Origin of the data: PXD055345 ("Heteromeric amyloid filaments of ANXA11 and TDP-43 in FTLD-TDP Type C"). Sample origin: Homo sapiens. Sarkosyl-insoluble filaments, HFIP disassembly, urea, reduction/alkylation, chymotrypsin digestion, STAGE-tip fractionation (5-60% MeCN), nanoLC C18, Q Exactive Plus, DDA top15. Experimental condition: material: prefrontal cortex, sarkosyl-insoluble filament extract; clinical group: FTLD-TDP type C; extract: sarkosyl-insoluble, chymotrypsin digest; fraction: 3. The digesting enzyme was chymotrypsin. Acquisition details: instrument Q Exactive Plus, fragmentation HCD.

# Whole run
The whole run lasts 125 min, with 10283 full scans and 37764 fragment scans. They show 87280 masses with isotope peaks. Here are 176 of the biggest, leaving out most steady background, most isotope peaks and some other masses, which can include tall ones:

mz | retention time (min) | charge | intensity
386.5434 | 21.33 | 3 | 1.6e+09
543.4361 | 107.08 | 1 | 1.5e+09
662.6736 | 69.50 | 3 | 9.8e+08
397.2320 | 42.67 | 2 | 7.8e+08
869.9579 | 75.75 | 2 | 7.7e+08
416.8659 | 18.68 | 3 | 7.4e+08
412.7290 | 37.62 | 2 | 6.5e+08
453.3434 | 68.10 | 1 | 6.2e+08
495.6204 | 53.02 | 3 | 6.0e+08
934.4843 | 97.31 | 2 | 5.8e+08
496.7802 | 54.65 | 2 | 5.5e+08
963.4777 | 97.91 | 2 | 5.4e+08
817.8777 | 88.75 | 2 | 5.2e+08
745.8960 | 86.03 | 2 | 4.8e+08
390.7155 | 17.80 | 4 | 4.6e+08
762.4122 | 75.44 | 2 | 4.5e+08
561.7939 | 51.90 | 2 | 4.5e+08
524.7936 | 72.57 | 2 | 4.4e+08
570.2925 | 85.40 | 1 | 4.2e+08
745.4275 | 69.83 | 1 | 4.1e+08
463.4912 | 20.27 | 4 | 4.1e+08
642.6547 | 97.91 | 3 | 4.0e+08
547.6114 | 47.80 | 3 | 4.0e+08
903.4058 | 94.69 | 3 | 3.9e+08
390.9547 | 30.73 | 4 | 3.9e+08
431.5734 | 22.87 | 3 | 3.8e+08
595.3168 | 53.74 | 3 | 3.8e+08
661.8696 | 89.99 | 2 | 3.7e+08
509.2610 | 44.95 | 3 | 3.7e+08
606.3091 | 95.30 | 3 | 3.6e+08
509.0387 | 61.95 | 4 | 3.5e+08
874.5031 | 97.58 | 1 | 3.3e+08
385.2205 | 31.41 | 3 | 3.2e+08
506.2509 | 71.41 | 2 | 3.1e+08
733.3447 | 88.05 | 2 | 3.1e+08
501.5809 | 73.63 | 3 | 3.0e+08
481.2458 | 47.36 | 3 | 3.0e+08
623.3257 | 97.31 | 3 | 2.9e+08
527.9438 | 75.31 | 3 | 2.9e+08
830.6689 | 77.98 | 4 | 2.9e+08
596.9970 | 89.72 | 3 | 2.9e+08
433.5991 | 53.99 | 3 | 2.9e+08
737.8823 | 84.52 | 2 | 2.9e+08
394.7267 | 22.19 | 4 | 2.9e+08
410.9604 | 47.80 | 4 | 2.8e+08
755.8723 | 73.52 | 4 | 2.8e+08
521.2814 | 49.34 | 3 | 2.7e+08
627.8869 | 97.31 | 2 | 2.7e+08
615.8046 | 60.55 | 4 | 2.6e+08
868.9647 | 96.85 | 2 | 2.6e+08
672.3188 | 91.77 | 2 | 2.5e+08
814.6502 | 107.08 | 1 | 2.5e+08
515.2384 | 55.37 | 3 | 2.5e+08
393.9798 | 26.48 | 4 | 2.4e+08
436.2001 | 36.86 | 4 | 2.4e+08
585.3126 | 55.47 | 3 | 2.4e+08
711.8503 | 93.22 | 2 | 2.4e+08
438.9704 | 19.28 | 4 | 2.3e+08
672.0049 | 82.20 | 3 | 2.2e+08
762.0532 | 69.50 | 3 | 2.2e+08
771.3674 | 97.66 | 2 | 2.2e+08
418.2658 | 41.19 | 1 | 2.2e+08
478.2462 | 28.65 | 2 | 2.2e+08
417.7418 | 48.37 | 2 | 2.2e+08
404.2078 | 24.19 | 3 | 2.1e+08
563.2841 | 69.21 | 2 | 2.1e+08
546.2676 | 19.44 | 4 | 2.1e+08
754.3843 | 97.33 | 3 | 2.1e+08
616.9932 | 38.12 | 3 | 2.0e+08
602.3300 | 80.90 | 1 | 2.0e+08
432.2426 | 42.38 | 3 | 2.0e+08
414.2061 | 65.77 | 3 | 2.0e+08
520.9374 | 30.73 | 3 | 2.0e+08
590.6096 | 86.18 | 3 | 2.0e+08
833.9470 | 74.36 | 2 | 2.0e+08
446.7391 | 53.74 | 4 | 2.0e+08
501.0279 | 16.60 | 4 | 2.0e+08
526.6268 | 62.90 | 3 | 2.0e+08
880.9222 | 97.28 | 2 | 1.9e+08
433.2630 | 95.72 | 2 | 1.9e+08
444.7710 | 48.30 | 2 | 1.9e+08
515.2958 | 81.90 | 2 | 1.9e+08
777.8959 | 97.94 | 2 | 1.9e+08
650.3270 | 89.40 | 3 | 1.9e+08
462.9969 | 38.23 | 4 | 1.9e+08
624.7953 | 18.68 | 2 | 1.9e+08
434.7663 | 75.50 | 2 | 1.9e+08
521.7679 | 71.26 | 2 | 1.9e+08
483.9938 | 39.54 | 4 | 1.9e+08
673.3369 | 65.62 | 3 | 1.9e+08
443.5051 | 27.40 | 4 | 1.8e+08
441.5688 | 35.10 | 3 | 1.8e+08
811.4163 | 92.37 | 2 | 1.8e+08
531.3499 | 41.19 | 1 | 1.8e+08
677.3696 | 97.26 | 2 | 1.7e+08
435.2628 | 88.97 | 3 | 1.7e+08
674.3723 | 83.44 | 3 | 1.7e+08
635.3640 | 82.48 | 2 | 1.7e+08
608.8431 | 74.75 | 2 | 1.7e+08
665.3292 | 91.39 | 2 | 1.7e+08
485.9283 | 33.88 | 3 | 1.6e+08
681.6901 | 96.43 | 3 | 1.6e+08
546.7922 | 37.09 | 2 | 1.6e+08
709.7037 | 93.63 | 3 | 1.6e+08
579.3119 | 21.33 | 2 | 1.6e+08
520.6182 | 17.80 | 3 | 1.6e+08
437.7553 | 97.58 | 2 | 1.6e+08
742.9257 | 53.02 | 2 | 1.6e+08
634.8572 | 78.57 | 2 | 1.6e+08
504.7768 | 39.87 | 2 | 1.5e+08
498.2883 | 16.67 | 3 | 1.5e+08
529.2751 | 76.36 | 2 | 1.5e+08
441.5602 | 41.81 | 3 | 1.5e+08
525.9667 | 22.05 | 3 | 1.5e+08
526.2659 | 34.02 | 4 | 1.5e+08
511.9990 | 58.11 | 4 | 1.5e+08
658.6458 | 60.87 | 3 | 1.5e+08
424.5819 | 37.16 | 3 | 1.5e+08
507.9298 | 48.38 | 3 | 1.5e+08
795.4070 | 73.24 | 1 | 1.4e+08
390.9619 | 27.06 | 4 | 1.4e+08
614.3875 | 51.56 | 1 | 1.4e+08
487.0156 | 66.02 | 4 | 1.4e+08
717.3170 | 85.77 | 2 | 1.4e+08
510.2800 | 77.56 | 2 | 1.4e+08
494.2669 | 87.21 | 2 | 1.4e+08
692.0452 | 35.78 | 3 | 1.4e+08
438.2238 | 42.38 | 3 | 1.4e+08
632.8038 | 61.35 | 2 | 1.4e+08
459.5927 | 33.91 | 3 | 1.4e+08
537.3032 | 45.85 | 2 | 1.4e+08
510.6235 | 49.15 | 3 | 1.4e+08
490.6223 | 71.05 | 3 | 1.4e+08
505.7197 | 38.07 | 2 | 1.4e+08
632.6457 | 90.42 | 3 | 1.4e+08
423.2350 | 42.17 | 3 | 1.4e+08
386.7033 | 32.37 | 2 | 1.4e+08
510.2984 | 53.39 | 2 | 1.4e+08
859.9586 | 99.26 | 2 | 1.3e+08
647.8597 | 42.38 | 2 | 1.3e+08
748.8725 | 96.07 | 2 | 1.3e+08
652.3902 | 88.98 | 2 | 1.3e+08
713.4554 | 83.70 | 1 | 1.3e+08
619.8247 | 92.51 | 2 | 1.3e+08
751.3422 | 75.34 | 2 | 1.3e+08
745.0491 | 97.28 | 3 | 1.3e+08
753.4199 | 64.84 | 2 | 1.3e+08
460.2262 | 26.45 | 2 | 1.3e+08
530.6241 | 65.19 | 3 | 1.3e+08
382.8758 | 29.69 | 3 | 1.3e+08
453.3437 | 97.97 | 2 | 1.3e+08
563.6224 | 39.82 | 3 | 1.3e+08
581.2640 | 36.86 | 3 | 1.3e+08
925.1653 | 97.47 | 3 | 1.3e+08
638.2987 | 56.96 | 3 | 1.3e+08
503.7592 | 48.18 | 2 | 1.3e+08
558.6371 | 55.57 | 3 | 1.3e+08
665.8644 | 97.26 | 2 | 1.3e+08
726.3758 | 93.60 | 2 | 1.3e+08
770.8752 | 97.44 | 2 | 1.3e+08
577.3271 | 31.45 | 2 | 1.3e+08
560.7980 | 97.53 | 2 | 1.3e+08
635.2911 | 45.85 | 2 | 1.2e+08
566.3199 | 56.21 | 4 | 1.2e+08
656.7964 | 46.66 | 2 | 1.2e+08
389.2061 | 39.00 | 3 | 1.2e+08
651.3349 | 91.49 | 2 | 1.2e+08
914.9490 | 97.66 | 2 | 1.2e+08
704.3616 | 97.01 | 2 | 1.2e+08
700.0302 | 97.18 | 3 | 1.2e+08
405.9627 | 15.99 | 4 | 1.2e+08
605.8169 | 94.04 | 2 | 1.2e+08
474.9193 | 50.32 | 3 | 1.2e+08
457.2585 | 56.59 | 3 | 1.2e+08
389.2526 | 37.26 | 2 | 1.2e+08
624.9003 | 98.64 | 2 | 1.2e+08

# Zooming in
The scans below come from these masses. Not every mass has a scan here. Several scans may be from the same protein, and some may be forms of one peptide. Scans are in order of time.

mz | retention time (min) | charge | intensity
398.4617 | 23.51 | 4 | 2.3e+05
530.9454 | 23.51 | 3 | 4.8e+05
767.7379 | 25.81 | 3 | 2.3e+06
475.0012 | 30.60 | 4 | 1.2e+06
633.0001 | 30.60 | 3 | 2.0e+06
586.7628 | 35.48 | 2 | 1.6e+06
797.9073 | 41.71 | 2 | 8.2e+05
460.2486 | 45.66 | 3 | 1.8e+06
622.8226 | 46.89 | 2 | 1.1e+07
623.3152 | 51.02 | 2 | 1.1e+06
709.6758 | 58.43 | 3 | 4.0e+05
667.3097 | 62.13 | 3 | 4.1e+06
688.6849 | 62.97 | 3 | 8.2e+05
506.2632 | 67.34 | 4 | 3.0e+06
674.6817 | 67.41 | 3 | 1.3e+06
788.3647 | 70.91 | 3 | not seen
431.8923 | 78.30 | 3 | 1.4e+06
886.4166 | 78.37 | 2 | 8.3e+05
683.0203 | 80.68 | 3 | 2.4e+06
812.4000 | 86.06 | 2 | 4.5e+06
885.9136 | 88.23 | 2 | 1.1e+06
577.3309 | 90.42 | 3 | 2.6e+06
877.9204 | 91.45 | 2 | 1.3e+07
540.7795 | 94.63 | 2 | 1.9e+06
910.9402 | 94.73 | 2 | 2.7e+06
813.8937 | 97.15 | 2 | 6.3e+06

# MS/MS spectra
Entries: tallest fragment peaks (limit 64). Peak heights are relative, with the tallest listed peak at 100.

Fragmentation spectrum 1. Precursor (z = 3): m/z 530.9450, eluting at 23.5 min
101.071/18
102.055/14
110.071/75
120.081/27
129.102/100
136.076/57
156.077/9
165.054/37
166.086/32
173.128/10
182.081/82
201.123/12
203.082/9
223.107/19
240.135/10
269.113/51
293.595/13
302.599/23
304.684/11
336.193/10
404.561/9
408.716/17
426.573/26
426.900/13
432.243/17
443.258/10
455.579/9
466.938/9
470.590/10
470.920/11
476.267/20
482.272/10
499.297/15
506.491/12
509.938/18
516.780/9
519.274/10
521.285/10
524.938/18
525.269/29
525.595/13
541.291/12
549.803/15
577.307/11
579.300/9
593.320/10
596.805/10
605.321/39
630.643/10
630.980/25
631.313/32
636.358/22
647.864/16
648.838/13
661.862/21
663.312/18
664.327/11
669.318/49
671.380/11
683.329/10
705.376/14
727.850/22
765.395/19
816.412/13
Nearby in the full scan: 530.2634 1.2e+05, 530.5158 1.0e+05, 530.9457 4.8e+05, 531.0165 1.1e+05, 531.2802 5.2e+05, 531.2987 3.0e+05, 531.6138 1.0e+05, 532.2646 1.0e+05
Assigned peaks: 182.081 (y(1)); 269.113 (y(2)); 499.297 (b(4)); 636.358 (b(5)); 765.395 (b(6)); 541.291 (b(9)(2+)); 605.321 (b(10)(2+)); 661.862 (b(11)(2+)); 705.376 (b(12)(2+)); 482.272 (b(4)-NH3); 596.805 (b(10)-NH3(2+)); 524.938 (prec-H2O(3+)); 525.269 (prec-NH3(3+)); 101.071 (Q immonium); 102.055 (E immonium); 110.071 (H immonium); 136.076 (Y immonium)
Interpretation: TRQLHEKTSQLSY (prob. 99%)
Source protein: Arginyl-tRNA--protein transferase 1 (ATE1, O95260)

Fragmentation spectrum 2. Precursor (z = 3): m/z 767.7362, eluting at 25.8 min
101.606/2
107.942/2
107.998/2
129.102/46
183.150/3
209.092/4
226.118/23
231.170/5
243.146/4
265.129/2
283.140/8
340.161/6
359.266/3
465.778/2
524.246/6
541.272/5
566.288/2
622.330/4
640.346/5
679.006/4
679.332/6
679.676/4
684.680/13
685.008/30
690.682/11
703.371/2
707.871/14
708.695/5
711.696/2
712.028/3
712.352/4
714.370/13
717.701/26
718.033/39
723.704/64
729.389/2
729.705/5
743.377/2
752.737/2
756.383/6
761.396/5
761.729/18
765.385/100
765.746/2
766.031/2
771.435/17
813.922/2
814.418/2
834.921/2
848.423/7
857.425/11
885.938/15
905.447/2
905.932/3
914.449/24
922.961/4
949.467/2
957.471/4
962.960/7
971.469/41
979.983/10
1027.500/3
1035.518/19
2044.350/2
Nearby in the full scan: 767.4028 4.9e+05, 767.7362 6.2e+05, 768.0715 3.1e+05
Assigned peaks: 231.170 (y(2)); 359.266 (y(3)); 771.435 (y(8)); 465.778 (b(8)(2+)); 707.871 (b(13)(2+)); 765.385 (b(14)(2+)); 857.425 (b(16)(2+)); 885.938 (b(17)(2+)); 914.449 (b(18)(2+)); 971.469 (b(19)(2+)); 1035.518 (b(20)(2+)); 756.383 (b(14)-H2O(2+)); 848.423 (b(16)-H2O(2+)); 905.447 (b(18)-H2O(2+)); 905.932 (b(18)-NH3(2+)); 962.960 (b(19)-NH3(2+)); 761.396 (prec-H2O(3+)); 761.729 (prec-NH3(3+)); 243.146 (int(NK)); 541.272 (int(PSGGNK))
Interpretation: STSKRITRPGNTDDPSGGNKVL selected as M+1 (prob. 90%)
Source protein: Heterogeneous nuclear ribonucleoprotein L-like (HNRNPLL, Q8WVV9)

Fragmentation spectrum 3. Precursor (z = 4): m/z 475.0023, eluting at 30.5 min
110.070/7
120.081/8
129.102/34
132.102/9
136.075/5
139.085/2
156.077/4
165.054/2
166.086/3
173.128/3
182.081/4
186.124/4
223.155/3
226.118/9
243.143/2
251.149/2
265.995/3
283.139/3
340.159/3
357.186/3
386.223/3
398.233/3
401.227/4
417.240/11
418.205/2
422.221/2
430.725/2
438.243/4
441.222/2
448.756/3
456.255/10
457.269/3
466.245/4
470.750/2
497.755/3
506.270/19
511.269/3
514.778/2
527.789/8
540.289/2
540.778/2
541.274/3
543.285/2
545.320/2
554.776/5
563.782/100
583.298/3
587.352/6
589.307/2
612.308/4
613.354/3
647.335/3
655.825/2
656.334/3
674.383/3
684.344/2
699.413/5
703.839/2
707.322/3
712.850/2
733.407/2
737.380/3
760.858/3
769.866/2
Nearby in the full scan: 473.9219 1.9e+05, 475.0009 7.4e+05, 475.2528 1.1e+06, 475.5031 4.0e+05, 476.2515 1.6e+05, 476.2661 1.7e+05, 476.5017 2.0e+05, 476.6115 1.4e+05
Assigned peaks: 132.102 (y(1)); 587.352 (y(6)); 674.383 (y(7)); 386.223 (y(8)(2+)); 186.124 (b(3)(2+)); 398.233 (b(7)(2+)); 448.756 (b(8)(2+)); 506.270 (b(9)(2+)); 563.782 (b(10)(2+)); 612.308 (b(11)(2+)); 655.825 (b(12)(2+)); 684.344 (b(13)(2+)); 712.850 (b(14)(2+)); 769.866 (b(15)(2+)); 589.307 (b(17)(3+)); 497.755 (b(9)-NH3(2+)); 554.776 (b(10)-H2O(2+)); 703.839 (b(14)-H2O(2+)); 760.858 (b(15)-H2O(2+)); 470.750 (prec-NH3(4+)); 243.143 (int(NK)); 357.186 (int(GGNK)); 541.274 (int(PSGGNK))
Interpretation: RITRPGNTDDPSGGNKVL (prob. 99%)
Source protein: Heterogeneous nuclear ribonucleoprotein L-like (HNRNPLL, Q8WVV9)

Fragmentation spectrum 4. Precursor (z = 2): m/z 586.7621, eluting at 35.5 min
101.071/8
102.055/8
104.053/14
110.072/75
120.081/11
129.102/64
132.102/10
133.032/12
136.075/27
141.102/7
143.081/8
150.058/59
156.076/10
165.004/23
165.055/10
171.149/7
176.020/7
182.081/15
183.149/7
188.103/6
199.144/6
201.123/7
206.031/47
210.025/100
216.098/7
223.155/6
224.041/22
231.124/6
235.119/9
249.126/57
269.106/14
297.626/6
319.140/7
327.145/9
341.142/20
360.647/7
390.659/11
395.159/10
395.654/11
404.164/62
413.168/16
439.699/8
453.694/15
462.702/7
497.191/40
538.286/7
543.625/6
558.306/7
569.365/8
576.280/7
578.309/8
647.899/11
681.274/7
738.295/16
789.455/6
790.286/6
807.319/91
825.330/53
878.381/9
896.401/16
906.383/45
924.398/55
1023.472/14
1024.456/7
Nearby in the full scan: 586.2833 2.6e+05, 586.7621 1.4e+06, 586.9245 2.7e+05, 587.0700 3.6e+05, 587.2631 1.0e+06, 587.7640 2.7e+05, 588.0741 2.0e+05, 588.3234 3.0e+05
Assigned peaks: 150.058 (y(1)); 249.126 (y(2)); 269.106 (b(2)); 497.191 (b(5)); 297.626 (b(6)(2+)); 681.274 (b(7)); 341.142 (b(7)(2+)); 738.295 (b(8)); 825.330 (b(9)); 413.168 (b(9)(2+)); 924.398 (b(10)); 462.702 (b(10)(2+)); 1023.472 (b(11)); 1024.456 (y(11)-NH3); 360.647 (b(8)-H2O(2+)); 807.319 (b(9)-H2O); 404.164 (b(9)-H2O(2+)); 906.383 (b(10)-H2O); 453.694 (b(10)-H2O(2+)); 896.401 (a(10)); 171.149 (int(VV-CO)); 199.144 (int(VV)); 104.053 (M immonium); 110.072 (H immonium)
Interpretation: MHGGNPSGSVVM (prob. 99%)
Source protein: Heterogeneous nuclear ribonucleoprotein L-like (HNRNPLL, Q8WVV9)

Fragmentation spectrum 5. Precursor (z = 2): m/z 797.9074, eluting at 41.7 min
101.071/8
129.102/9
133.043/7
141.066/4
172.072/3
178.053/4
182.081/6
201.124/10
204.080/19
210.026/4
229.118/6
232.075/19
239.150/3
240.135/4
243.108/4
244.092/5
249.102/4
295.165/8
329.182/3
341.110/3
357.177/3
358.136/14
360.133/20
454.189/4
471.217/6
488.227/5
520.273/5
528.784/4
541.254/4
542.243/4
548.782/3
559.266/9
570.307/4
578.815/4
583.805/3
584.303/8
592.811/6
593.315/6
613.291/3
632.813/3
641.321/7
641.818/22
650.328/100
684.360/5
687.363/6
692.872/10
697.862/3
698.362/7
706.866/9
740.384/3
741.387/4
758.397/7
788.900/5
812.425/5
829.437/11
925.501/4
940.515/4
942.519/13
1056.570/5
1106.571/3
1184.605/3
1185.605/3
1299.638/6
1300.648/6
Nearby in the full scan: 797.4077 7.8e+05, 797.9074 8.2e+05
Assigned peaks: 182.081 (y(1)); 295.165 (y(2)); 1106.571 (y(11)); 232.075 (b(2)); 360.133 (b(3)); 488.227 (b(4)); 559.266 (b(5)); 687.363 (b(6)); 758.397 (b(7)); 829.437 (b(8)); 942.519 (b(9)); 1056.570 (b(10)); 528.784 (b(10)(2+)); 1184.605 (b(12)); 592.811 (b(12)(2+)); 1299.638 (b(13)); 650.328 (b(13)(2+)); 706.866 (b(14)(2+)); 541.254 (b(5)-H2O); 542.243 (b(5)-NH3); 740.384 (b(7)-H2O); 925.501 (b(9)-NH3); 520.273 (b(10)-NH3(2+)); 548.782 (b(11)-NH3(2+)); 583.805 (b(12)-H2O(2+)); 584.303 (b(12)-NH3(2+)); 641.321 (b(13)-H2O(2+)); 641.818 (b(13)-NH3(2+)); 697.862 (b(14)-H2O(2+)); 698.362 (b(14)-NH3(2+)); 133.043 (a(1)); 204.080 (a(2)); 788.900 (prec-NH3(2+)); 172.072 (int(NG)); 201.124 (int(DI-CO)); 229.118 (int(DI)); 243.108 (int(NGA)); 244.092 (int(GAD)); 357.177 (int(GADI)); 358.136 (int(NGAD)); 101.071 (Q immonium); 593.315 (b(12)(2+) M+1); 741.387 (b(7)-H2O M+1); 1185.605 (b(12) M+1); 1300.648 (b(13) M+1)
Interpretation: C[+57.0215]AQKAKAALNGADIY selected as M+1 (prob. 99%)
Source protein: Heterogeneous nuclear ribonucleoprotein L-like (HNRNPLL, Q8WVV9)

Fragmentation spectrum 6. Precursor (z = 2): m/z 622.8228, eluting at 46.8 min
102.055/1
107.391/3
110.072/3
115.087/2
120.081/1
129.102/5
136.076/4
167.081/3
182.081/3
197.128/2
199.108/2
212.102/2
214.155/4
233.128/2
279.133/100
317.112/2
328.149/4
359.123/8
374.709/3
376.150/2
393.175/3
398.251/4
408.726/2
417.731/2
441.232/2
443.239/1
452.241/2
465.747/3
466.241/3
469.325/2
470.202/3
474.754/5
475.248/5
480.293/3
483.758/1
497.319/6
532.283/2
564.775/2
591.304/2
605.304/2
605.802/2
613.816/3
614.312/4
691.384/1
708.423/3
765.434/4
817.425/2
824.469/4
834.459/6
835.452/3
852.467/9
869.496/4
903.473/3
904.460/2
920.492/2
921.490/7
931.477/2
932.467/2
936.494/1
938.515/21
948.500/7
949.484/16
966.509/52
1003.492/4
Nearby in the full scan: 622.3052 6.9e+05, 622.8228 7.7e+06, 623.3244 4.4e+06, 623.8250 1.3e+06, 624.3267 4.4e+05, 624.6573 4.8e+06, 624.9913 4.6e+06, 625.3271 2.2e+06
Assigned peaks: 182.081 (y(1)); 279.133 (y(2)); 393.175 (y(3)); 1003.492 (y(9)); 398.251 (b(3)); 497.319 (b(4)); 765.434 (b(7)); 852.467 (b(8)); 966.509 (b(9)); 483.758 (b(9)(2+)); 532.283 (b(10)(2+)); 376.150 (y(3)-NH3); 480.293 (b(4)-NH3); 691.384 (b(6)-NH3); 374.709 (b(7)-NH3(2+)); 834.459 (b(8)-H2O); 417.731 (b(8)-H2O(2+)); 948.500 (b(9)-H2O); 949.484 (b(9)-NH3); 474.754 (b(9)-H2O(2+)); 475.248 (b(9)-NH3(2+)); 214.155 (a(2)); 469.325 (a(4)); 824.469 (a(8)); 938.515 (a(9)); 613.816 (prec-H2O(2+)); 614.312 (prec-NH3(2+)); 197.128 (int(VP)); 212.102 (int(PN)); 470.202 (int(PNGSN)); 136.076 (Y immonium)
Interpretation: QIRVPNGSNPY (prob. 99%)
Source protein: Heterogeneous nuclear ribonucleoprotein L-like (HNRNPLL, Q8WVV9)

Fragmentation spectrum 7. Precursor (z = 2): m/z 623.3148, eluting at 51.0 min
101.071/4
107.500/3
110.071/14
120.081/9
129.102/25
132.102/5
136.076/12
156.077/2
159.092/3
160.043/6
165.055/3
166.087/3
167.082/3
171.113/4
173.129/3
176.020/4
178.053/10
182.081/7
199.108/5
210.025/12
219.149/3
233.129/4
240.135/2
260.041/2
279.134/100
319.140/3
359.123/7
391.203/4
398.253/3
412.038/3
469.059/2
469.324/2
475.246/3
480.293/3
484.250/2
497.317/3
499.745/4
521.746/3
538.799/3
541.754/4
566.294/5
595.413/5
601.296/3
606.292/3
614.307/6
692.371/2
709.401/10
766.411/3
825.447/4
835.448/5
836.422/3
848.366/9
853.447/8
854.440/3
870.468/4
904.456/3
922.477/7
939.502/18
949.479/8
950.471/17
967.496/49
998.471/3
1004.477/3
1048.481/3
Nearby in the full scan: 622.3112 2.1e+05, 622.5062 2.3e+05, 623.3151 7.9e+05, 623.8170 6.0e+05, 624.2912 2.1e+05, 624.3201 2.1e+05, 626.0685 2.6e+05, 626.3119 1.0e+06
Against scan 6, this peptide measures about 0.98 Da heavier. The peaks in common include that scan's b(3), b(4), y(1) and y(2). Shifted by that mass, divided by the ion's charge: scan 6's b(7) to 766.411, b(8) to 853.447, b(9) to 967.496, b(9)(2+) to 484.250, y(9) to 1004.477.
Assigned peaks: 182.081 (y(1)); 279.134 (y(2)); 848.366 (y(8)); 1004.477 (y(9)); 398.253 (b(3)); 497.317 (b(4)); 709.401 (b(6)); 766.411 (b(7)); 853.447 (b(8)); 967.496 (b(9)); 484.250 (b(9)(2+)); 480.293 (b(4)-NH3); 692.371 (b(6)-NH3); 835.448 (b(8)-H2O); 836.422 (b(8)-NH3); 949.479 (b(9)-H2O); 950.471 (b(9)-NH3); 475.246 (b(9)-H2O(2+)); 101.071 (a(1)); 469.324 (a(4)); 939.502 (a(9)); 614.307 (prec-H2O(2+)); 136.076 (Y immonium)
Interpretation: QIRVPN[+0.9840]GSNPY (prob. 98%)
Source protein: Heterogeneous nuclear ribonucleoprotein L-like (HNRNPLL, Q8WVV9)

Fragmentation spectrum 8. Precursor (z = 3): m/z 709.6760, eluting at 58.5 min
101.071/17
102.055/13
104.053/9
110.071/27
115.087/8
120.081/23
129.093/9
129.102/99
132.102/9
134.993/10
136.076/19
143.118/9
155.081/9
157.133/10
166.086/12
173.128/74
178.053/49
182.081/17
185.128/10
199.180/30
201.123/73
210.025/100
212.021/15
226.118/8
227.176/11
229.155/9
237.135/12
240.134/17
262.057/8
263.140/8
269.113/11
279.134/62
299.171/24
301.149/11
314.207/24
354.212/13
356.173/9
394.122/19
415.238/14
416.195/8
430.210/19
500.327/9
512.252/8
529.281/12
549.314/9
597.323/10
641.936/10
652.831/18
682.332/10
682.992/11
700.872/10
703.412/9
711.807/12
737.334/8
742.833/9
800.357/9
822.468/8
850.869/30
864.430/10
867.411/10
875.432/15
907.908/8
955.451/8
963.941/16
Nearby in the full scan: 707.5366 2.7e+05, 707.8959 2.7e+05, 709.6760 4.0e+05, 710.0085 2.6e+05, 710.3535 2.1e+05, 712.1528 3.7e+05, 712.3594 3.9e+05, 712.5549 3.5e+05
Assigned peaks: 182.081 (y(1)); 279.134 (y(2)); 875.432 (y(7)); 742.833 (y(12)(2+)); 850.869 (y(14)(2+)); 963.941 (y(16)(2+)); 201.123 (b(2)); 314.207 (b(3)); 173.128 (a(2)); 102.055 (E immonium); 110.071 (H immonium); 120.081 (F immonium); 136.076 (Y immonium)
Interpretation: TVLITDENDNHPHFSKPY (prob. 90%)
Source protein: Protocadherin-19 (PCDH19, Q8TAB3)

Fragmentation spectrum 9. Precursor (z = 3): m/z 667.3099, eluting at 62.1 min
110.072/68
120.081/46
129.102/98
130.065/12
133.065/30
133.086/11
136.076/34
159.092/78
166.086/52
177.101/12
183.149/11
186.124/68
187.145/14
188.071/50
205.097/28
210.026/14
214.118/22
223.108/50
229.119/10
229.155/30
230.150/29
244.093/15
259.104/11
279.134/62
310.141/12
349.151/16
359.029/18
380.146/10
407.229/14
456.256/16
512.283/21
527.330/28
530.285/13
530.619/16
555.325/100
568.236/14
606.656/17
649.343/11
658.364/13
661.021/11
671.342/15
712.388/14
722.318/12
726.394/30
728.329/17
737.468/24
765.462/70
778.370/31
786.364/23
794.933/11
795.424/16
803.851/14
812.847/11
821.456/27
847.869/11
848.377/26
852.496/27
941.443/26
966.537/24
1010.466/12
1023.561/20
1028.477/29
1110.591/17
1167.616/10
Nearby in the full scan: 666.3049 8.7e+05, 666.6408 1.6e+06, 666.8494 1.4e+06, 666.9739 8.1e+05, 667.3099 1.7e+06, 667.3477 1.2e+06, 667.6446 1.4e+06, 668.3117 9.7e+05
Assigned peaks: 279.134 (y(2)); 407.229 (y(3)); 671.342 (y(5)); 786.364 (y(6)); 214.118 (b(2)); 941.443 (b(8)); 1028.477 (b(9)); 1010.466 (b(9)-H2O); 186.124 (a(2)); 380.146 (int(DYT)); 136.076 (Y immonium); 159.092 (W immonium)
Interpretation: NVIRNDNDSWDYTKPY (prob. 90%)
Source protein: Heterogeneous nuclear ribonucleoprotein L-like (HNRNPLL, Q8WVV9)

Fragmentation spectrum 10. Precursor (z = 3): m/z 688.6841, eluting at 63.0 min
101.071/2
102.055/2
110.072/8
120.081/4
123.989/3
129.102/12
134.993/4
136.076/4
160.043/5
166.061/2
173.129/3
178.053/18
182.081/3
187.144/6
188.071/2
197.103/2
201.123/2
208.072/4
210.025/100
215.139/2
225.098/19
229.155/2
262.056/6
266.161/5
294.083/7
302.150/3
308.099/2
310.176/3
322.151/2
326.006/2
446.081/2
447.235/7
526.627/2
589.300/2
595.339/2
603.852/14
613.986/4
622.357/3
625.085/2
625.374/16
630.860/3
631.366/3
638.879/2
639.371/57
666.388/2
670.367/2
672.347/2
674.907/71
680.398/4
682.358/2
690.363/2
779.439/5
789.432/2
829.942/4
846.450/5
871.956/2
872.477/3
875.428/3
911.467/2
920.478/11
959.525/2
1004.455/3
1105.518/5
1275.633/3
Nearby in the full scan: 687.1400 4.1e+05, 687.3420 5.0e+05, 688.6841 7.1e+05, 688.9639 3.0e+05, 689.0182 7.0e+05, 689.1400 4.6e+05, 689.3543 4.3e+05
Assigned peaks: 182.081 (y(1)); 310.176 (y(2)); 447.235 (y(3)); 631.366 (y(5)); 875.428 (y(7)); 1004.455 (y(8)); 1105.518 (y(9)); 1275.633 (y(11)); 871.956 (y(16)(2+)); 920.478 (y(17)(2+)); 613.986 (y(17)(3+)); 225.098 (b(2)); 322.151 (b(3)); 589.300 (b(6)); 690.363 (b(7)); 789.432 (b(8)); 846.450 (b(9)); 959.525 (b(10)); 911.467 (y(17)-H2O(2+)); 672.347 (b(7)-H2O); 197.103 (a(2)); 102.055 (E immonium); 110.072 (H immonium); 136.076 (Y immonium)
Interpretation: SHPPIGTVGLTEDEAIHKY (prob. 99%)
Source protein: Glutathione reductase, mitochondrial (GSR, P00390)

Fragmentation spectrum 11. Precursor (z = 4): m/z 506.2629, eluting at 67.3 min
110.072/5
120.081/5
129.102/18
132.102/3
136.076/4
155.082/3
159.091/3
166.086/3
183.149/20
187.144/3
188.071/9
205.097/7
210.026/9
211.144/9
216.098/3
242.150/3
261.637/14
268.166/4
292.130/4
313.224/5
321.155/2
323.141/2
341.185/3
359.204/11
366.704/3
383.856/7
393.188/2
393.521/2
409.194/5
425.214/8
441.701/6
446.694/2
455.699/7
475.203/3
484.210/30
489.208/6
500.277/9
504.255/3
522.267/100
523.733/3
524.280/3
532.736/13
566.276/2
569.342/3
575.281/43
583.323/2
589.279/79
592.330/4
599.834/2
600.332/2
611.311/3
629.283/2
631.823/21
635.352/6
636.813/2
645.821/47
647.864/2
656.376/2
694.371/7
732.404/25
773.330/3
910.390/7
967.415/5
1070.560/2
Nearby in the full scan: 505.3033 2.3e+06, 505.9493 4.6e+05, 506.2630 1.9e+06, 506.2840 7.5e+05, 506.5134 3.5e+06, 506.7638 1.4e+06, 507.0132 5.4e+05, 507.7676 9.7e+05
Assigned peaks: 425.214 (y(3)); 522.267 (y(4)); 261.637 (y(4)(2+)); 635.352 (y(5)); 732.404 (y(6)); 366.704 (y(6)(2+)); 409.194 (b(3)); 629.283 (b(5)); 773.330 (b(7)); 910.390 (b(8)); 455.699 (b(8)(2+)); 967.415 (b(9)); 484.210 (b(9)(2+)); 323.141 (b(9)(3+)); 532.736 (b(10)(2+)); 589.279 (b(11)(2+)); 393.188 (b(11)(3+)); 645.821 (b(12)(2+)); 321.155 (y(2)-NH3); 504.255 (y(4)-H2O); 446.694 (b(8)-H2O(2+)); 475.203 (b(9)-H2O(2+)); 523.733 (b(10)-H2O(2+)); 636.813 (b(12)-H2O(2+)); 155.082 (int(GP)); 183.149 (int(PL-CO)); 211.144 (int(PL)); 268.166 (int(GPL)); 110.072 (H immonium); 136.076 (Y immonium); 393.521 (b(11)(3+) M+1)
Interpretation: RHDGYGSHGPLLPLPSRY (prob. 99%)
Source protein: Heterogeneous nuclear ribonucleoprotein L-like (HNRNPLL, Q8WVV9)

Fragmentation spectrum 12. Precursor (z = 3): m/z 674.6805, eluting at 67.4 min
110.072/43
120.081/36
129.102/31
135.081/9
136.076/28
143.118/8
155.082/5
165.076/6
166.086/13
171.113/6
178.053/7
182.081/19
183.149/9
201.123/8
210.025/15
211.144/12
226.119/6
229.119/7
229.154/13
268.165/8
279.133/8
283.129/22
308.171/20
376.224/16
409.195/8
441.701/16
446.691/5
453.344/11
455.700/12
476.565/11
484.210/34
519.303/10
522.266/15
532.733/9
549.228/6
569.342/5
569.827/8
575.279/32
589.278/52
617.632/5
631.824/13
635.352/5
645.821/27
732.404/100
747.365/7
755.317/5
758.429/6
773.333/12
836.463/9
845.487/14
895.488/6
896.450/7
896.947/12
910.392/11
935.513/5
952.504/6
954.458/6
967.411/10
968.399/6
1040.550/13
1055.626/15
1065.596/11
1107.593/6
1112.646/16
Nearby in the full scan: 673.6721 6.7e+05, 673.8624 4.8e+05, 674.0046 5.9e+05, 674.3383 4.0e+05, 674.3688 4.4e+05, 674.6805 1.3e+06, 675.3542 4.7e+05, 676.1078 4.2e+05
Same neutral mass as scan 11, in a different charge state and at about the same time. Recurring here: that scan's b(9), b(9)(2+), b(10)(2+), b(11)(2+), b(12)(2+), y(4), y(5) and y(6).
Assigned peaks: 182.081 (y(1)); 522.266 (y(4)); 635.352 (y(5)); 732.404 (y(6)); 845.487 (y(7)); 1055.626 (y(9)); 1112.646 (y(10)); 409.195 (b(3)); 773.333 (b(7)); 910.392 (b(8)); 455.700 (b(8)(2+)); 967.411 (b(9)); 484.210 (b(9)(2+)); 532.733 (b(10)(2+)); 589.278 (b(11)(2+)); 645.821 (b(12)(2+)); 755.317 (b(7)-H2O); 446.691 (b(8)-H2O(2+)); 155.082 (int(GP)); 183.149 (int(PL-CO)); 211.144 (int(PL)); 268.165 (int(GPL)); 110.072 (H immonium); 136.076 (Y immonium)
Interpretation: RHDGYGSHGPLLPLPSRY (prob. 99%)
Source protein: Heterogeneous nuclear ribonucleoprotein L-like (HNRNPLL, Q8WVV9)

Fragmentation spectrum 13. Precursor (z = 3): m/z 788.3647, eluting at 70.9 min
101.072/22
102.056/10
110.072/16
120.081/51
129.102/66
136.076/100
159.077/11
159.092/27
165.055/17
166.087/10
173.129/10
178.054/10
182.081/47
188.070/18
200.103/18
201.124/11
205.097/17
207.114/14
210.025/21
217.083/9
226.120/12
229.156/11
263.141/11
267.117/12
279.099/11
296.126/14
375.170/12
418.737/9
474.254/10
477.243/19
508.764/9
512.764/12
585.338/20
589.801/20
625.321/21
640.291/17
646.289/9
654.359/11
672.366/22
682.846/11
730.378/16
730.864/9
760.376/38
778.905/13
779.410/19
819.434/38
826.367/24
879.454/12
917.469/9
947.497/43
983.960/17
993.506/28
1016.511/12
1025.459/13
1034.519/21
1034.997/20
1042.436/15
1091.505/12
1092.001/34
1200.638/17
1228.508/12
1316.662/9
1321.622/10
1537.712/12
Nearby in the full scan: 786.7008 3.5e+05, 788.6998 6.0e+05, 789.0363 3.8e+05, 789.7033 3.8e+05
Assigned peaks: 182.081 (y(1)); 296.126 (y(2)); 640.291 (y(5)); 826.367 (y(6)); 1042.436 (y(8)); 1228.508 (y(10)); 201.124 (b(2)); 585.338 (b(5)); 672.366 (b(6)); 819.434 (b(7)); 947.497 (b(8)); 474.254 (b(8)(2+)); 1034.519 (b(9)); 1321.622 (b(12)); 1537.712 (b(14)); 983.960 (b(17)(2+)); 1091.505 (b(19)(2+)); 279.099 (y(2)-NH3); 654.359 (b(6)-H2O); 1016.511 (b(9)-H2O); 508.764 (b(9)-H2O(2+)); 173.129 (a(2)); 159.077 (int(TG)); 217.083 (int(ES)); 101.072 (Q immonium); 102.056 (E immonium); 120.081 (F immonium); 136.076 (Y immonium); 159.092 (W immonium)
Interpretation: SIREVSFQSTGESEWKDTNY (prob. 99%)
Source protein: Complement component 1 Q subcomponent-binding protein, mitochondrial (C1QBP, Q07021)

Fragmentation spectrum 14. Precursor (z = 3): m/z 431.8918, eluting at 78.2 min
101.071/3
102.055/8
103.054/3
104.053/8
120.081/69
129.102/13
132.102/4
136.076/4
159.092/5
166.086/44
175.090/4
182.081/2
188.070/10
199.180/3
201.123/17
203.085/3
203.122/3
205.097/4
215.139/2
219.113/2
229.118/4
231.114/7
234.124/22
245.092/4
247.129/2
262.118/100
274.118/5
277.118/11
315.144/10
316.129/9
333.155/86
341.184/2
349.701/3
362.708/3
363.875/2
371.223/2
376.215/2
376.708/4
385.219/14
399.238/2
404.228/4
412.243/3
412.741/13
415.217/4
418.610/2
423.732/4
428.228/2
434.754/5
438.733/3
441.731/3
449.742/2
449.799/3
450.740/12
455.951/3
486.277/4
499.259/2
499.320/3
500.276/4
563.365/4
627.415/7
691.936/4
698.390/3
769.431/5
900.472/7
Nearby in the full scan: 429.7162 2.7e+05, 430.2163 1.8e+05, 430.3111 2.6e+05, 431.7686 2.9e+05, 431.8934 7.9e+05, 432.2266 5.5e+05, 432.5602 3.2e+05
Assigned peaks: 166.086 (y(1)); 698.390 (b(6)); 349.701 (b(6)(2+)); 769.431 (b(7)); 385.219 (b(7)(2+)); 900.472 (b(8)); 450.740 (b(8)(2+)); 500.276 (b(9)(2+)); 277.118 (y(2)-H2O); 341.184 (b(6)-NH3(2+)); 376.215 (b(7)-H2O(2+)); 376.708 (b(7)-NH3(2+)); 441.731 (b(8)-H2O(2+)); 101.071 (Q immonium); 102.055 (E immonium); 104.053 (M immonium); 120.081 (F immonium)
Interpretation: KRN[+0.9840]GIQAMVEF (prob. 85%); else KRNGIQ[+0.9840]AMVEF (prob. 5%)
Localization is not certain.
Source protein: Heterogeneous nuclear ribonucleoprotein L-like (HNRNPLL, Q8WVV9)

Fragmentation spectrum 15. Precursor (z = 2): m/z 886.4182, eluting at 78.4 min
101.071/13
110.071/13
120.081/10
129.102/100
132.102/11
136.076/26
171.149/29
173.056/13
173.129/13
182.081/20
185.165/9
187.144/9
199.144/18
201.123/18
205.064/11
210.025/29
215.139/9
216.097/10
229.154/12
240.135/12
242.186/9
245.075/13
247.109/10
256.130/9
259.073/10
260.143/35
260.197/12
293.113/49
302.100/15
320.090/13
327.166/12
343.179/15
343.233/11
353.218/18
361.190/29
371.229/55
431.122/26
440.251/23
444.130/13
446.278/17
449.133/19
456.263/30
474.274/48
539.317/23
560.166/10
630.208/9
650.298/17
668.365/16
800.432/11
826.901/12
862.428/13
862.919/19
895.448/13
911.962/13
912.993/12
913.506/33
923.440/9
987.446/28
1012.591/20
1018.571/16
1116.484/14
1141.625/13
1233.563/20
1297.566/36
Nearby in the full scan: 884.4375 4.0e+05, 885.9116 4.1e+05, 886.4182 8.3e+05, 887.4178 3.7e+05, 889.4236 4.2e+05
Assigned peaks: 182.081 (y(1)); 630.208 (y(5)); 1297.566 (y(12)); 260.143 (b(2)); 361.190 (b(3)); 474.274 (b(4)); 800.432 (b(8)); 1012.591 (b(10)); 1141.625 (b(11)); 293.113 (y(2)-H2O); 1233.563 (y(12)-CH4SO); 343.179 (b(3)-H2O); 456.263 (b(4)-H2O); 446.278 (a(4)); 256.130 (int(PGT)); 302.100 (int(GDE)); 320.090 (int(M[+15.9949]GD)); 327.166 (int(PGTA)); 343.233 (int(KTI)); 440.251 (int(PGTAL)); 449.133 (int(EM[+15.9949]GD)); 539.317 (int(PGTALV)); 136.076 (Y immonium)
Interpretation: MKTIPGTALVEM[+15.9949]GDEY selected as M+1 (prob. 99%)
Source protein: Heterogeneous nuclear ribonucleoprotein L-like (HNRNPLL, Q8WVV9)

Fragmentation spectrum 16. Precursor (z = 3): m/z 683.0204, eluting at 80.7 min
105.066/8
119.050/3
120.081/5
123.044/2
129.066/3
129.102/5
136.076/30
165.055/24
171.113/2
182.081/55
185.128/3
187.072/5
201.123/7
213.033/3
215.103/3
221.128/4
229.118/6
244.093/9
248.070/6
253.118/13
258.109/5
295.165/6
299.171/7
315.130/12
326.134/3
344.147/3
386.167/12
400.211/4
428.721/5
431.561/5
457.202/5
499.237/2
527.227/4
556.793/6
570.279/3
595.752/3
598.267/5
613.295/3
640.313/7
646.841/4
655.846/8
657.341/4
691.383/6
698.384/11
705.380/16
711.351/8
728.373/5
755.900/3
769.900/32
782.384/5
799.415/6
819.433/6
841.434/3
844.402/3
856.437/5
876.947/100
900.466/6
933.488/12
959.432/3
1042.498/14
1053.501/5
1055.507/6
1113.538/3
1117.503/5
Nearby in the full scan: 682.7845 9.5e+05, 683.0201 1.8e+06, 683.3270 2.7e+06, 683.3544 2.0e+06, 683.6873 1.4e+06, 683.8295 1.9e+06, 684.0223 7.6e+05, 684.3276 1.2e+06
Assigned peaks: 182.081 (y(1)); 295.165 (y(2)); 698.384 (b(6)); 556.793 (b(10)(2+)); 655.846 (b(12)(2+)); 705.380 (b(13)(2+)); 769.900 (b(14)(2+)); 819.433 (b(15)(2+)); 876.947 (b(16)(2+)); 933.488 (b(17)(2+)); 646.841 (b(12)-H2O(2+)); 201.123 (int(TV)); 215.103 (int(VD)); 229.118 (int(LD)); 326.134 (int(EVD-H2O)); 344.147 (int(EVD)); 136.076 (Y immonium)
Interpretation: AREILDSRGNPTVEVDLY (prob. 90%)
Source protein: Gamma-enolase (ENO2, P09104)
Likely interfering peptide: LANMGGLAAGADAAY, charge 2, m/z 683.33; its peaks: 185.128 (b(2)); 253.118 (y(2)); 299.171 (b(3)); 657.341 (b(7)); 728.373 (b(8)); 799.415 (b(9)); 856.437 (b(10)); 1042.498 (b(12)); 1113.538 (b(13))

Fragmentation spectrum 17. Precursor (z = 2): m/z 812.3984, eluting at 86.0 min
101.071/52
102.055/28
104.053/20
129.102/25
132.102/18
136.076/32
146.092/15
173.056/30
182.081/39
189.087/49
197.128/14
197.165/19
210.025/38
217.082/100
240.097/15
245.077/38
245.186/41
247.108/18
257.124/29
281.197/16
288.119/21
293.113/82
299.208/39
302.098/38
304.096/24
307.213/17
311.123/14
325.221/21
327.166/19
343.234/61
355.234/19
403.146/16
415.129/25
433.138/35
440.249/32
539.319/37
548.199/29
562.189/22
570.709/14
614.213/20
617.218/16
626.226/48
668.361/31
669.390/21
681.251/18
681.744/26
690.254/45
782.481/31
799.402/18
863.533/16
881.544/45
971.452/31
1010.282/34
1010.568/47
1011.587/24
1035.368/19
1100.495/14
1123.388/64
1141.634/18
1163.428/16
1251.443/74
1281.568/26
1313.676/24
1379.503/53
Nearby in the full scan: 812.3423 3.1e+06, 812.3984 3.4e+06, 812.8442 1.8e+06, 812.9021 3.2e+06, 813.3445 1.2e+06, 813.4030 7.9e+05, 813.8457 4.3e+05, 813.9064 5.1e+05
Assigned peaks: 182.081 (y(1)); 311.123 (y(2)); 614.213 (y(5)); 1281.568 (y(12)); 343.234 (b(3)); 669.390 (b(7)); 782.481 (b(8)); 881.544 (b(9)); 1141.634 (b(11)); 1313.676 (b(13)); 293.113 (y(2)-H2O); 325.221 (b(3)-H2O); 863.533 (b(9)-H2O); 302.098 (int(GDE)); 304.096 (int(MGD)); 327.166 (int(PGTA)); 433.138 (int(EMGD)); 440.249 (int(PGTAL)); 539.319 (int(PGTALV)); 102.055 (E immonium); 104.053 (M immonium); 136.076 (Y immonium)
Interpretation: KTIPGTALVEMGDEY (prob. 99%)
Source protein: Heterogeneous nuclear ribonucleoprotein L-like (HNRNPLL, Q8WVV9)

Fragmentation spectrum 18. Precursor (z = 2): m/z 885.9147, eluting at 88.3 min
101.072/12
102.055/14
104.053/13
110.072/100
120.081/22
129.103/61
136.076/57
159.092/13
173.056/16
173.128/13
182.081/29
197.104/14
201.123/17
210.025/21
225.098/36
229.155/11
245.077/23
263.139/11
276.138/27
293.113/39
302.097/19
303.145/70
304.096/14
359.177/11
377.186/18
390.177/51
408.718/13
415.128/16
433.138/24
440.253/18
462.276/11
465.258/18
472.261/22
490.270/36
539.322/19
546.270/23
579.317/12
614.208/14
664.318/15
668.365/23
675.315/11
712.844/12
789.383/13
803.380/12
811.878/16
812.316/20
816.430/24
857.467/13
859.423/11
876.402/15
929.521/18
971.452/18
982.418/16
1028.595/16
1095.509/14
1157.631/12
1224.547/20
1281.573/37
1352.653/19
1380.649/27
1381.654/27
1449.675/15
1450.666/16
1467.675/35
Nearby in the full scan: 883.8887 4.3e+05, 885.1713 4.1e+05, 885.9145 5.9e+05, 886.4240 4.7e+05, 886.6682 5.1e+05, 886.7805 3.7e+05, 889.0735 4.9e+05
Relative to scan 17, the neutral mass is about 147.03 Da heavier. Recurring here: scan 17's y(1), y(5) and y(12). Moved by the same mass: scan 17's b(3) to 490.270 (b(4) here), b(7) to 816.430 (b(8) here), b(8) to 929.521 (b(9) here), b(9) to 1028.595 (b(10) here).
Assigned peaks: 182.081 (y(1)); 614.208 (y(5)); 1281.573 (y(12)); 276.138 (b(2)); 377.186 (b(3)); 490.270 (b(4)); 816.430 (b(8)); 408.718 (b(8)(2+)); 929.521 (b(9)); 465.258 (b(9)(2+)); 1028.595 (b(10)); 1157.631 (b(11)); 579.317 (b(11)(2+)); 293.113 (y(2)-H2O); 359.177 (b(3)-H2O); 472.261 (b(4)-H2O); 462.276 (a(4)); 302.097 (int(GDE)); 304.096 (int(MGD)); 433.138 (int(EMGD)); 440.253 (int(PGTAL)); 539.322 (int(PGTALV)); 102.055 (E immonium); 104.053 (M immonium); 136.076 (Y immonium)
Interpretation: M[+15.9949]KTIPGTALVEMGDEY (prob. 99%)
Source protein: Heterogeneous nuclear ribonucleoprotein L-like (HNRNPLL, Q8WVV9)
Likely interfering peptide: YFDRDDVALEGVSHF, charge 2, m/z 885.41; its peaks: 303.145 (y(2)); 390.177 (y(3)); 546.270 (y(5)); 675.315 (y(6)); 1095.509 (b(9)); 1380.649 (b(12)); 1467.675 (b(13))

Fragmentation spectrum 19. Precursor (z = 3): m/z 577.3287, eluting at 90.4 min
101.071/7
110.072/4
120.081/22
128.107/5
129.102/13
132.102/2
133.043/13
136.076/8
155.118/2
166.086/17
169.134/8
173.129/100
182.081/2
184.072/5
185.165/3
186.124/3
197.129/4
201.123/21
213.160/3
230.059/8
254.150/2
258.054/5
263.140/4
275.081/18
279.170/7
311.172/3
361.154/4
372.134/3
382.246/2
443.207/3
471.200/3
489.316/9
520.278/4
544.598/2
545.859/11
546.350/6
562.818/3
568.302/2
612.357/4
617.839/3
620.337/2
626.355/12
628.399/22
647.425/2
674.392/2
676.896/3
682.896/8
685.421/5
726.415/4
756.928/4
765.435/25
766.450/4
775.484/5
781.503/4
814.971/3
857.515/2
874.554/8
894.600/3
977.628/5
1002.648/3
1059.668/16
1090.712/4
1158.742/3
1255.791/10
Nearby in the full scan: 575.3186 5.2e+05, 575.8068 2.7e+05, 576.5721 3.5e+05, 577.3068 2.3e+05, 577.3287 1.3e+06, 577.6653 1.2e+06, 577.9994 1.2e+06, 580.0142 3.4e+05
Assigned peaks: 166.086 (y(1)); 279.170 (y(2)); 647.425 (y(5)); 775.484 (y(6)); 874.554 (y(7)); 1002.648 (y(8)); 1059.668 (y(9)); 1158.742 (y(10)); 1255.791 (y(11)); 628.399 (y(11)(2+)); 685.421 (y(12)(2+)); 765.435 (y(13)(2+)); 814.971 (y(14)(2+)); 201.123 (b(2)); 361.154 (b(3)); 620.337 (b(11)(2+)); 726.415 (b(13)(2+)); 756.928 (y(13)-NH3(2+)); 173.129 (a(2)); 169.134 (int(PV-CO)); 185.165 (int(IV-CO)); 186.124 (int(GK)); 197.129 (int(PV)); 213.160 (int(IV)); 254.150 (int(PVG)); 275.081 (int(C[+57.0215]N)); 311.172 (int(NPV)); 372.134 (int(C[+57.0215]NP)); 382.246 (int(PVGK)); 471.200 (int(VC[+57.0215]NP)); 101.071 (Q immonium); 120.081 (F immonium); 133.043 (C(cam) immonium)
Interpretation: TVC[+57.0215]NPVGKVQRIVIF (prob. 99%)
Source protein: Heterogeneous nuclear ribonucleoprotein L-like (HNRNPLL, Q8WVV9)

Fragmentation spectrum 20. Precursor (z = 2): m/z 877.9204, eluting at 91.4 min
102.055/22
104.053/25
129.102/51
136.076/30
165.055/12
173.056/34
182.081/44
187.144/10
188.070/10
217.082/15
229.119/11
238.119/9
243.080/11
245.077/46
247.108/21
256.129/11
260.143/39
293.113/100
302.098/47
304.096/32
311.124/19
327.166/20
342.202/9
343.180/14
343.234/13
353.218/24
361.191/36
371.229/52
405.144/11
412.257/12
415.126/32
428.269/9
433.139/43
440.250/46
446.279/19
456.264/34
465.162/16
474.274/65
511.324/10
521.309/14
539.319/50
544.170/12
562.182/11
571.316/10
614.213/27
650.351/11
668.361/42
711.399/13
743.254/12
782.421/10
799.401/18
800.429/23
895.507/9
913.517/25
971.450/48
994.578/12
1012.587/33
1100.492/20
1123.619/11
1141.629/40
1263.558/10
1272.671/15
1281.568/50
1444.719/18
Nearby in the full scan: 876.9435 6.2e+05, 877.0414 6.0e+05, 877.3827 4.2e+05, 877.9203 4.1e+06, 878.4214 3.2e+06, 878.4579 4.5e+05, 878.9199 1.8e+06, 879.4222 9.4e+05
Compared with scan 18, the neutral mass is about 15.99 Da lighter. The peaks in common include scan 18's y(1), y(5) and y(12). Moved by the same mass: that scan's b(2) to 260.143, b(3) to 361.191, b(4) to 474.274, b(8) to 800.429, b(9) to 913.517.
Assigned peaks: 182.081 (y(1)); 311.124 (y(2)); 614.213 (y(5)); 743.254 (y(6)); 1281.568 (y(12)); 260.143 (b(2)); 361.191 (b(3)); 474.274 (b(4)); 800.429 (b(8)); 913.517 (b(9)); 1012.587 (b(10)); 1141.629 (b(11)); 1272.671 (b(12)); 1444.719 (b(14)); 293.113 (y(2)-H2O); 465.162 (y(4)-H2O); 1263.558 (y(12)-H2O); 343.180 (b(3)-H2O); 456.264 (b(4)-H2O); 782.421 (b(8)-H2O); 895.507 (b(9)-H2O); 994.578 (b(10)-H2O); 1123.619 (b(11)-H2O); 446.279 (a(4)); 173.056 (int(GD)); 217.082 (int(DE-CO)); 229.119 (int(VE)); 238.119 (int(PGT-H2O)); 245.077 (int(DE)); 256.129 (int(PGT)); 302.098 (int(GDE)); 304.096 (int(MGD)); 327.166 (int(PGTA)); 342.202 (int(LVE)); 343.234 (int(KTI)); 433.139 (int(EMGD)); 440.250 (int(PGTAL)); 539.319 (int(PGTALV)); 102.055 (E immonium); 104.053 (M immonium); 136.076 (Y immonium)
Interpretation: MKTIPGTALVEMGDEY (prob. 99%)
Source protein: Heterogeneous nuclear ribonucleoprotein L-like (HNRNPLL, Q8WVV9)

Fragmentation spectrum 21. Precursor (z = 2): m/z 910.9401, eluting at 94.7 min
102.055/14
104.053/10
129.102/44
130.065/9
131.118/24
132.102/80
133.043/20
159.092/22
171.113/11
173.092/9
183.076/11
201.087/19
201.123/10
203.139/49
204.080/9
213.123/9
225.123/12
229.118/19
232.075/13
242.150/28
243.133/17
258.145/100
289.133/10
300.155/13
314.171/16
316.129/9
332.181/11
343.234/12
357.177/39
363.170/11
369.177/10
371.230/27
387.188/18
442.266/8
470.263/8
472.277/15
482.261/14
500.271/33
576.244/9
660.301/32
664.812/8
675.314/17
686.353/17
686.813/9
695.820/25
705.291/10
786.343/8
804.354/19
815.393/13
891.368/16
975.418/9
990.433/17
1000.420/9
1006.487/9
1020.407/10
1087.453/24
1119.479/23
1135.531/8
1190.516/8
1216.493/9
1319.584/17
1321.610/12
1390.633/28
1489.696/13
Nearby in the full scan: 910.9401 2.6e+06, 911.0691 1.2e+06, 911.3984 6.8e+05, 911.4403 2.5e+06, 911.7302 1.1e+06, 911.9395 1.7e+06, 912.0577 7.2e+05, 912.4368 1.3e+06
Assigned peaks: 132.102 (y(1)); 203.139 (y(2)); 332.181 (y(3)); 1006.487 (y(9)); 1135.531 (y(10)); 1321.610 (y(11)); 258.145 (b(3)); 371.230 (b(4)); 500.271 (b(5)); 686.353 (b(6)); 815.393 (b(7)); 975.418 (b(8)); 1319.584 (b(11)); 660.301 (b(11)(2+)); 1390.633 (b(12)); 695.820 (b(12)(2+)); 1489.696 (b(13)); 314.171 (y(3)-H2O); 482.261 (b(5)-H2O); 686.813 (b(12)-H2O(2+)); 343.234 (a(4)); 472.277 (a(5)); 171.113 (int(GL)); 173.092 (int(EA-CO)); 183.076 (int(EA-H2O)); 201.087 (int(EA)); 201.123 (int(VE-CO)); 225.123 (int(LE-H2O)); 229.118 (int(VE)); 243.133 (int(LE)); 289.133 (int(C[+57.0215]K)); 300.155 (int(AVE)); 316.129 (int(EW)); 387.188 (int(TDAV)); 102.055 (E immonium); 133.043 (C(cam) immonium); 159.092 (W immonium)
Interpretation: SGLLEWEC[+57.0215]KTDAVEAL (prob. 99%)
Source protein: Heterogeneous nuclear ribonucleoprotein L-like (HNRNPLL, Q8WVV9)

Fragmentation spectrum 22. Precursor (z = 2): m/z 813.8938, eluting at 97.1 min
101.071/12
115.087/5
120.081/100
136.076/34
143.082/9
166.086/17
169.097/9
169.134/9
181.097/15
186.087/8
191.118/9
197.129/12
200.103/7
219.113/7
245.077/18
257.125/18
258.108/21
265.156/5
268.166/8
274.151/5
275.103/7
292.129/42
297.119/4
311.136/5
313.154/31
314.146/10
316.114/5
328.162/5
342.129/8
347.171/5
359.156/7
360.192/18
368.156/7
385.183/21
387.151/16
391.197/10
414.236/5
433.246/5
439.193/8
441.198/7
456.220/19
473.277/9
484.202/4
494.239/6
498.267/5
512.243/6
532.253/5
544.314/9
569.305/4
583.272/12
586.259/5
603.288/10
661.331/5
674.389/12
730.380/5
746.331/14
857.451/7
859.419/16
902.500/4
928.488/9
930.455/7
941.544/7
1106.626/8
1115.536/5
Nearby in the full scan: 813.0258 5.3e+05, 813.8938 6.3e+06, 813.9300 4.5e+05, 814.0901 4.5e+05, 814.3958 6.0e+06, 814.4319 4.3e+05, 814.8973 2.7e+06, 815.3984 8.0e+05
Assigned peaks: 166.086 (y(1)); 313.154 (y(2)); 143.082 (b(2)); 258.108 (b(3)); 387.151 (b(4)); 484.202 (b(5)); 583.272 (b(6)); 746.331 (b(7)); 859.419 (b(8)); 930.455 (b(9)); 1115.536 (b(11)); 494.239 (y(4)-H2O); 115.087 (a(2)); 359.156 (a(4)); 257.125 (int(AGQ)); 314.146 (int(GQQ)); 316.114 (int(ADE)); 328.162 (int(QQA)); 342.129 (int(DEP)); 347.171 (int(QAF)); 360.192 (int(PVY)); 385.183 (int(AGQQ)); 441.198 (int(DEPV)); 473.277 (int(PVYI)); 544.314 (int(PVYIA)); 101.071 (Q immonium); 120.081 (F immonium); 136.076 (Y immonium)
Interpretation: AADEPVYIAGQQAFF (prob. 99%)
Source protein: Heterogeneous nuclear ribonucleoprotein L-like (HNRNPLL, Q8WVV9)

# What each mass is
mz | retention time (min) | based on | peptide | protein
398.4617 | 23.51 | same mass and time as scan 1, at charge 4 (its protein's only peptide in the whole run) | TRQLHEKTSQLSY | ATE1 (rests on one peptide)
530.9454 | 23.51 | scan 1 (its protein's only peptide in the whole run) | TRQLHEKTSQLSY | ATE1 (rests on one peptide)
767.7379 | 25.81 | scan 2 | STSKRITRPGNTDDPSGGNKVL selected as M+1 | HNRNPLL
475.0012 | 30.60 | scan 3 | RITRPGNTDDPSGGNKVL | HNRNPLL
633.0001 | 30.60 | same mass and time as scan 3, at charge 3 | RITRPGNTDDPSGGNKVL | HNRNPLL
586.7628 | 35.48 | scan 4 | MHGGNPSGSVVM | HNRNPLL
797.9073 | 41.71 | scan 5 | C[+57.0215]AQKAKAALNGADIY selected as M+1 | HNRNPLL
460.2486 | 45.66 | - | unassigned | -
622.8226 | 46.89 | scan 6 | QIRVPNGSNPY | HNRNPLL
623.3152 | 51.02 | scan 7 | QIRVPN[+0.9840]GSNPY | HNRNPLL
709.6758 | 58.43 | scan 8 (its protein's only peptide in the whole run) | TVLITDENDNHPHFSKPY | PCDH19 (rests on one peptide)
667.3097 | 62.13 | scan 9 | NVIRNDNDSWDYTKPY | HNRNPLL
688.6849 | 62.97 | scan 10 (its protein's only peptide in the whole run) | SHPPIGTVGLTEDEAIHKY | GSR (rests on one peptide)
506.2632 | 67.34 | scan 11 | RHDGYGSHGPLLPLPSRY | HNRNPLL
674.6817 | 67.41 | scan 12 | RHDGYGSHGPLLPLPSRY | HNRNPLL
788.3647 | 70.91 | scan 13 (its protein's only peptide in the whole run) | SIREVSFQSTGESEWKDTNY | C1QBP (rests on one peptide)
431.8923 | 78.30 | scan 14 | KRN[+0.9840]GIQAMVEF (site uncertain) | HNRNPLL
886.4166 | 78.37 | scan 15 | MKTIPGTALVEM[+15.9949]GDEY selected as M+1 | HNRNPLL
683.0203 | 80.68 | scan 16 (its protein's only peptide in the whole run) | AREILDSRGNPTVEVDLY | ENO2 (rests on one peptide)
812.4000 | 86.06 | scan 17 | KTIPGTALVEMGDEY | HNRNPLL
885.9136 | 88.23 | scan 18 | M[+15.9949]KTIPGTALVEMGDEY | HNRNPLL
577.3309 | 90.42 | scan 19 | TVC[+57.0215]NPVGKVQRIVIF | HNRNPLL
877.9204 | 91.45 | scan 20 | MKTIPGTALVEMGDEY | HNRNPLL
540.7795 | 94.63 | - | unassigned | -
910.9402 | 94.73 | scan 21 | SGLLEWEC[+57.0215]KTDAVEAL | HNRNPLL
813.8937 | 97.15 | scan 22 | AADEPVYIAGQQAFF | HNRNPLL

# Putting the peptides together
- Scans 2, 3, 4, 5, 6, 7, 9, 11, 12, 14, 15, 17, 18, 19, 20, 21 and 22: 13 peptides of Heterogeneous nuclear ribonucleoprotein L-like (HNRNPLL, Q8WVV9). These scans cover residues 131-145, 148-169, 187-212, 217-231, 248-263, 287-304, 327-338, 368-383, 498-513 and 520-530 of its 542 residues.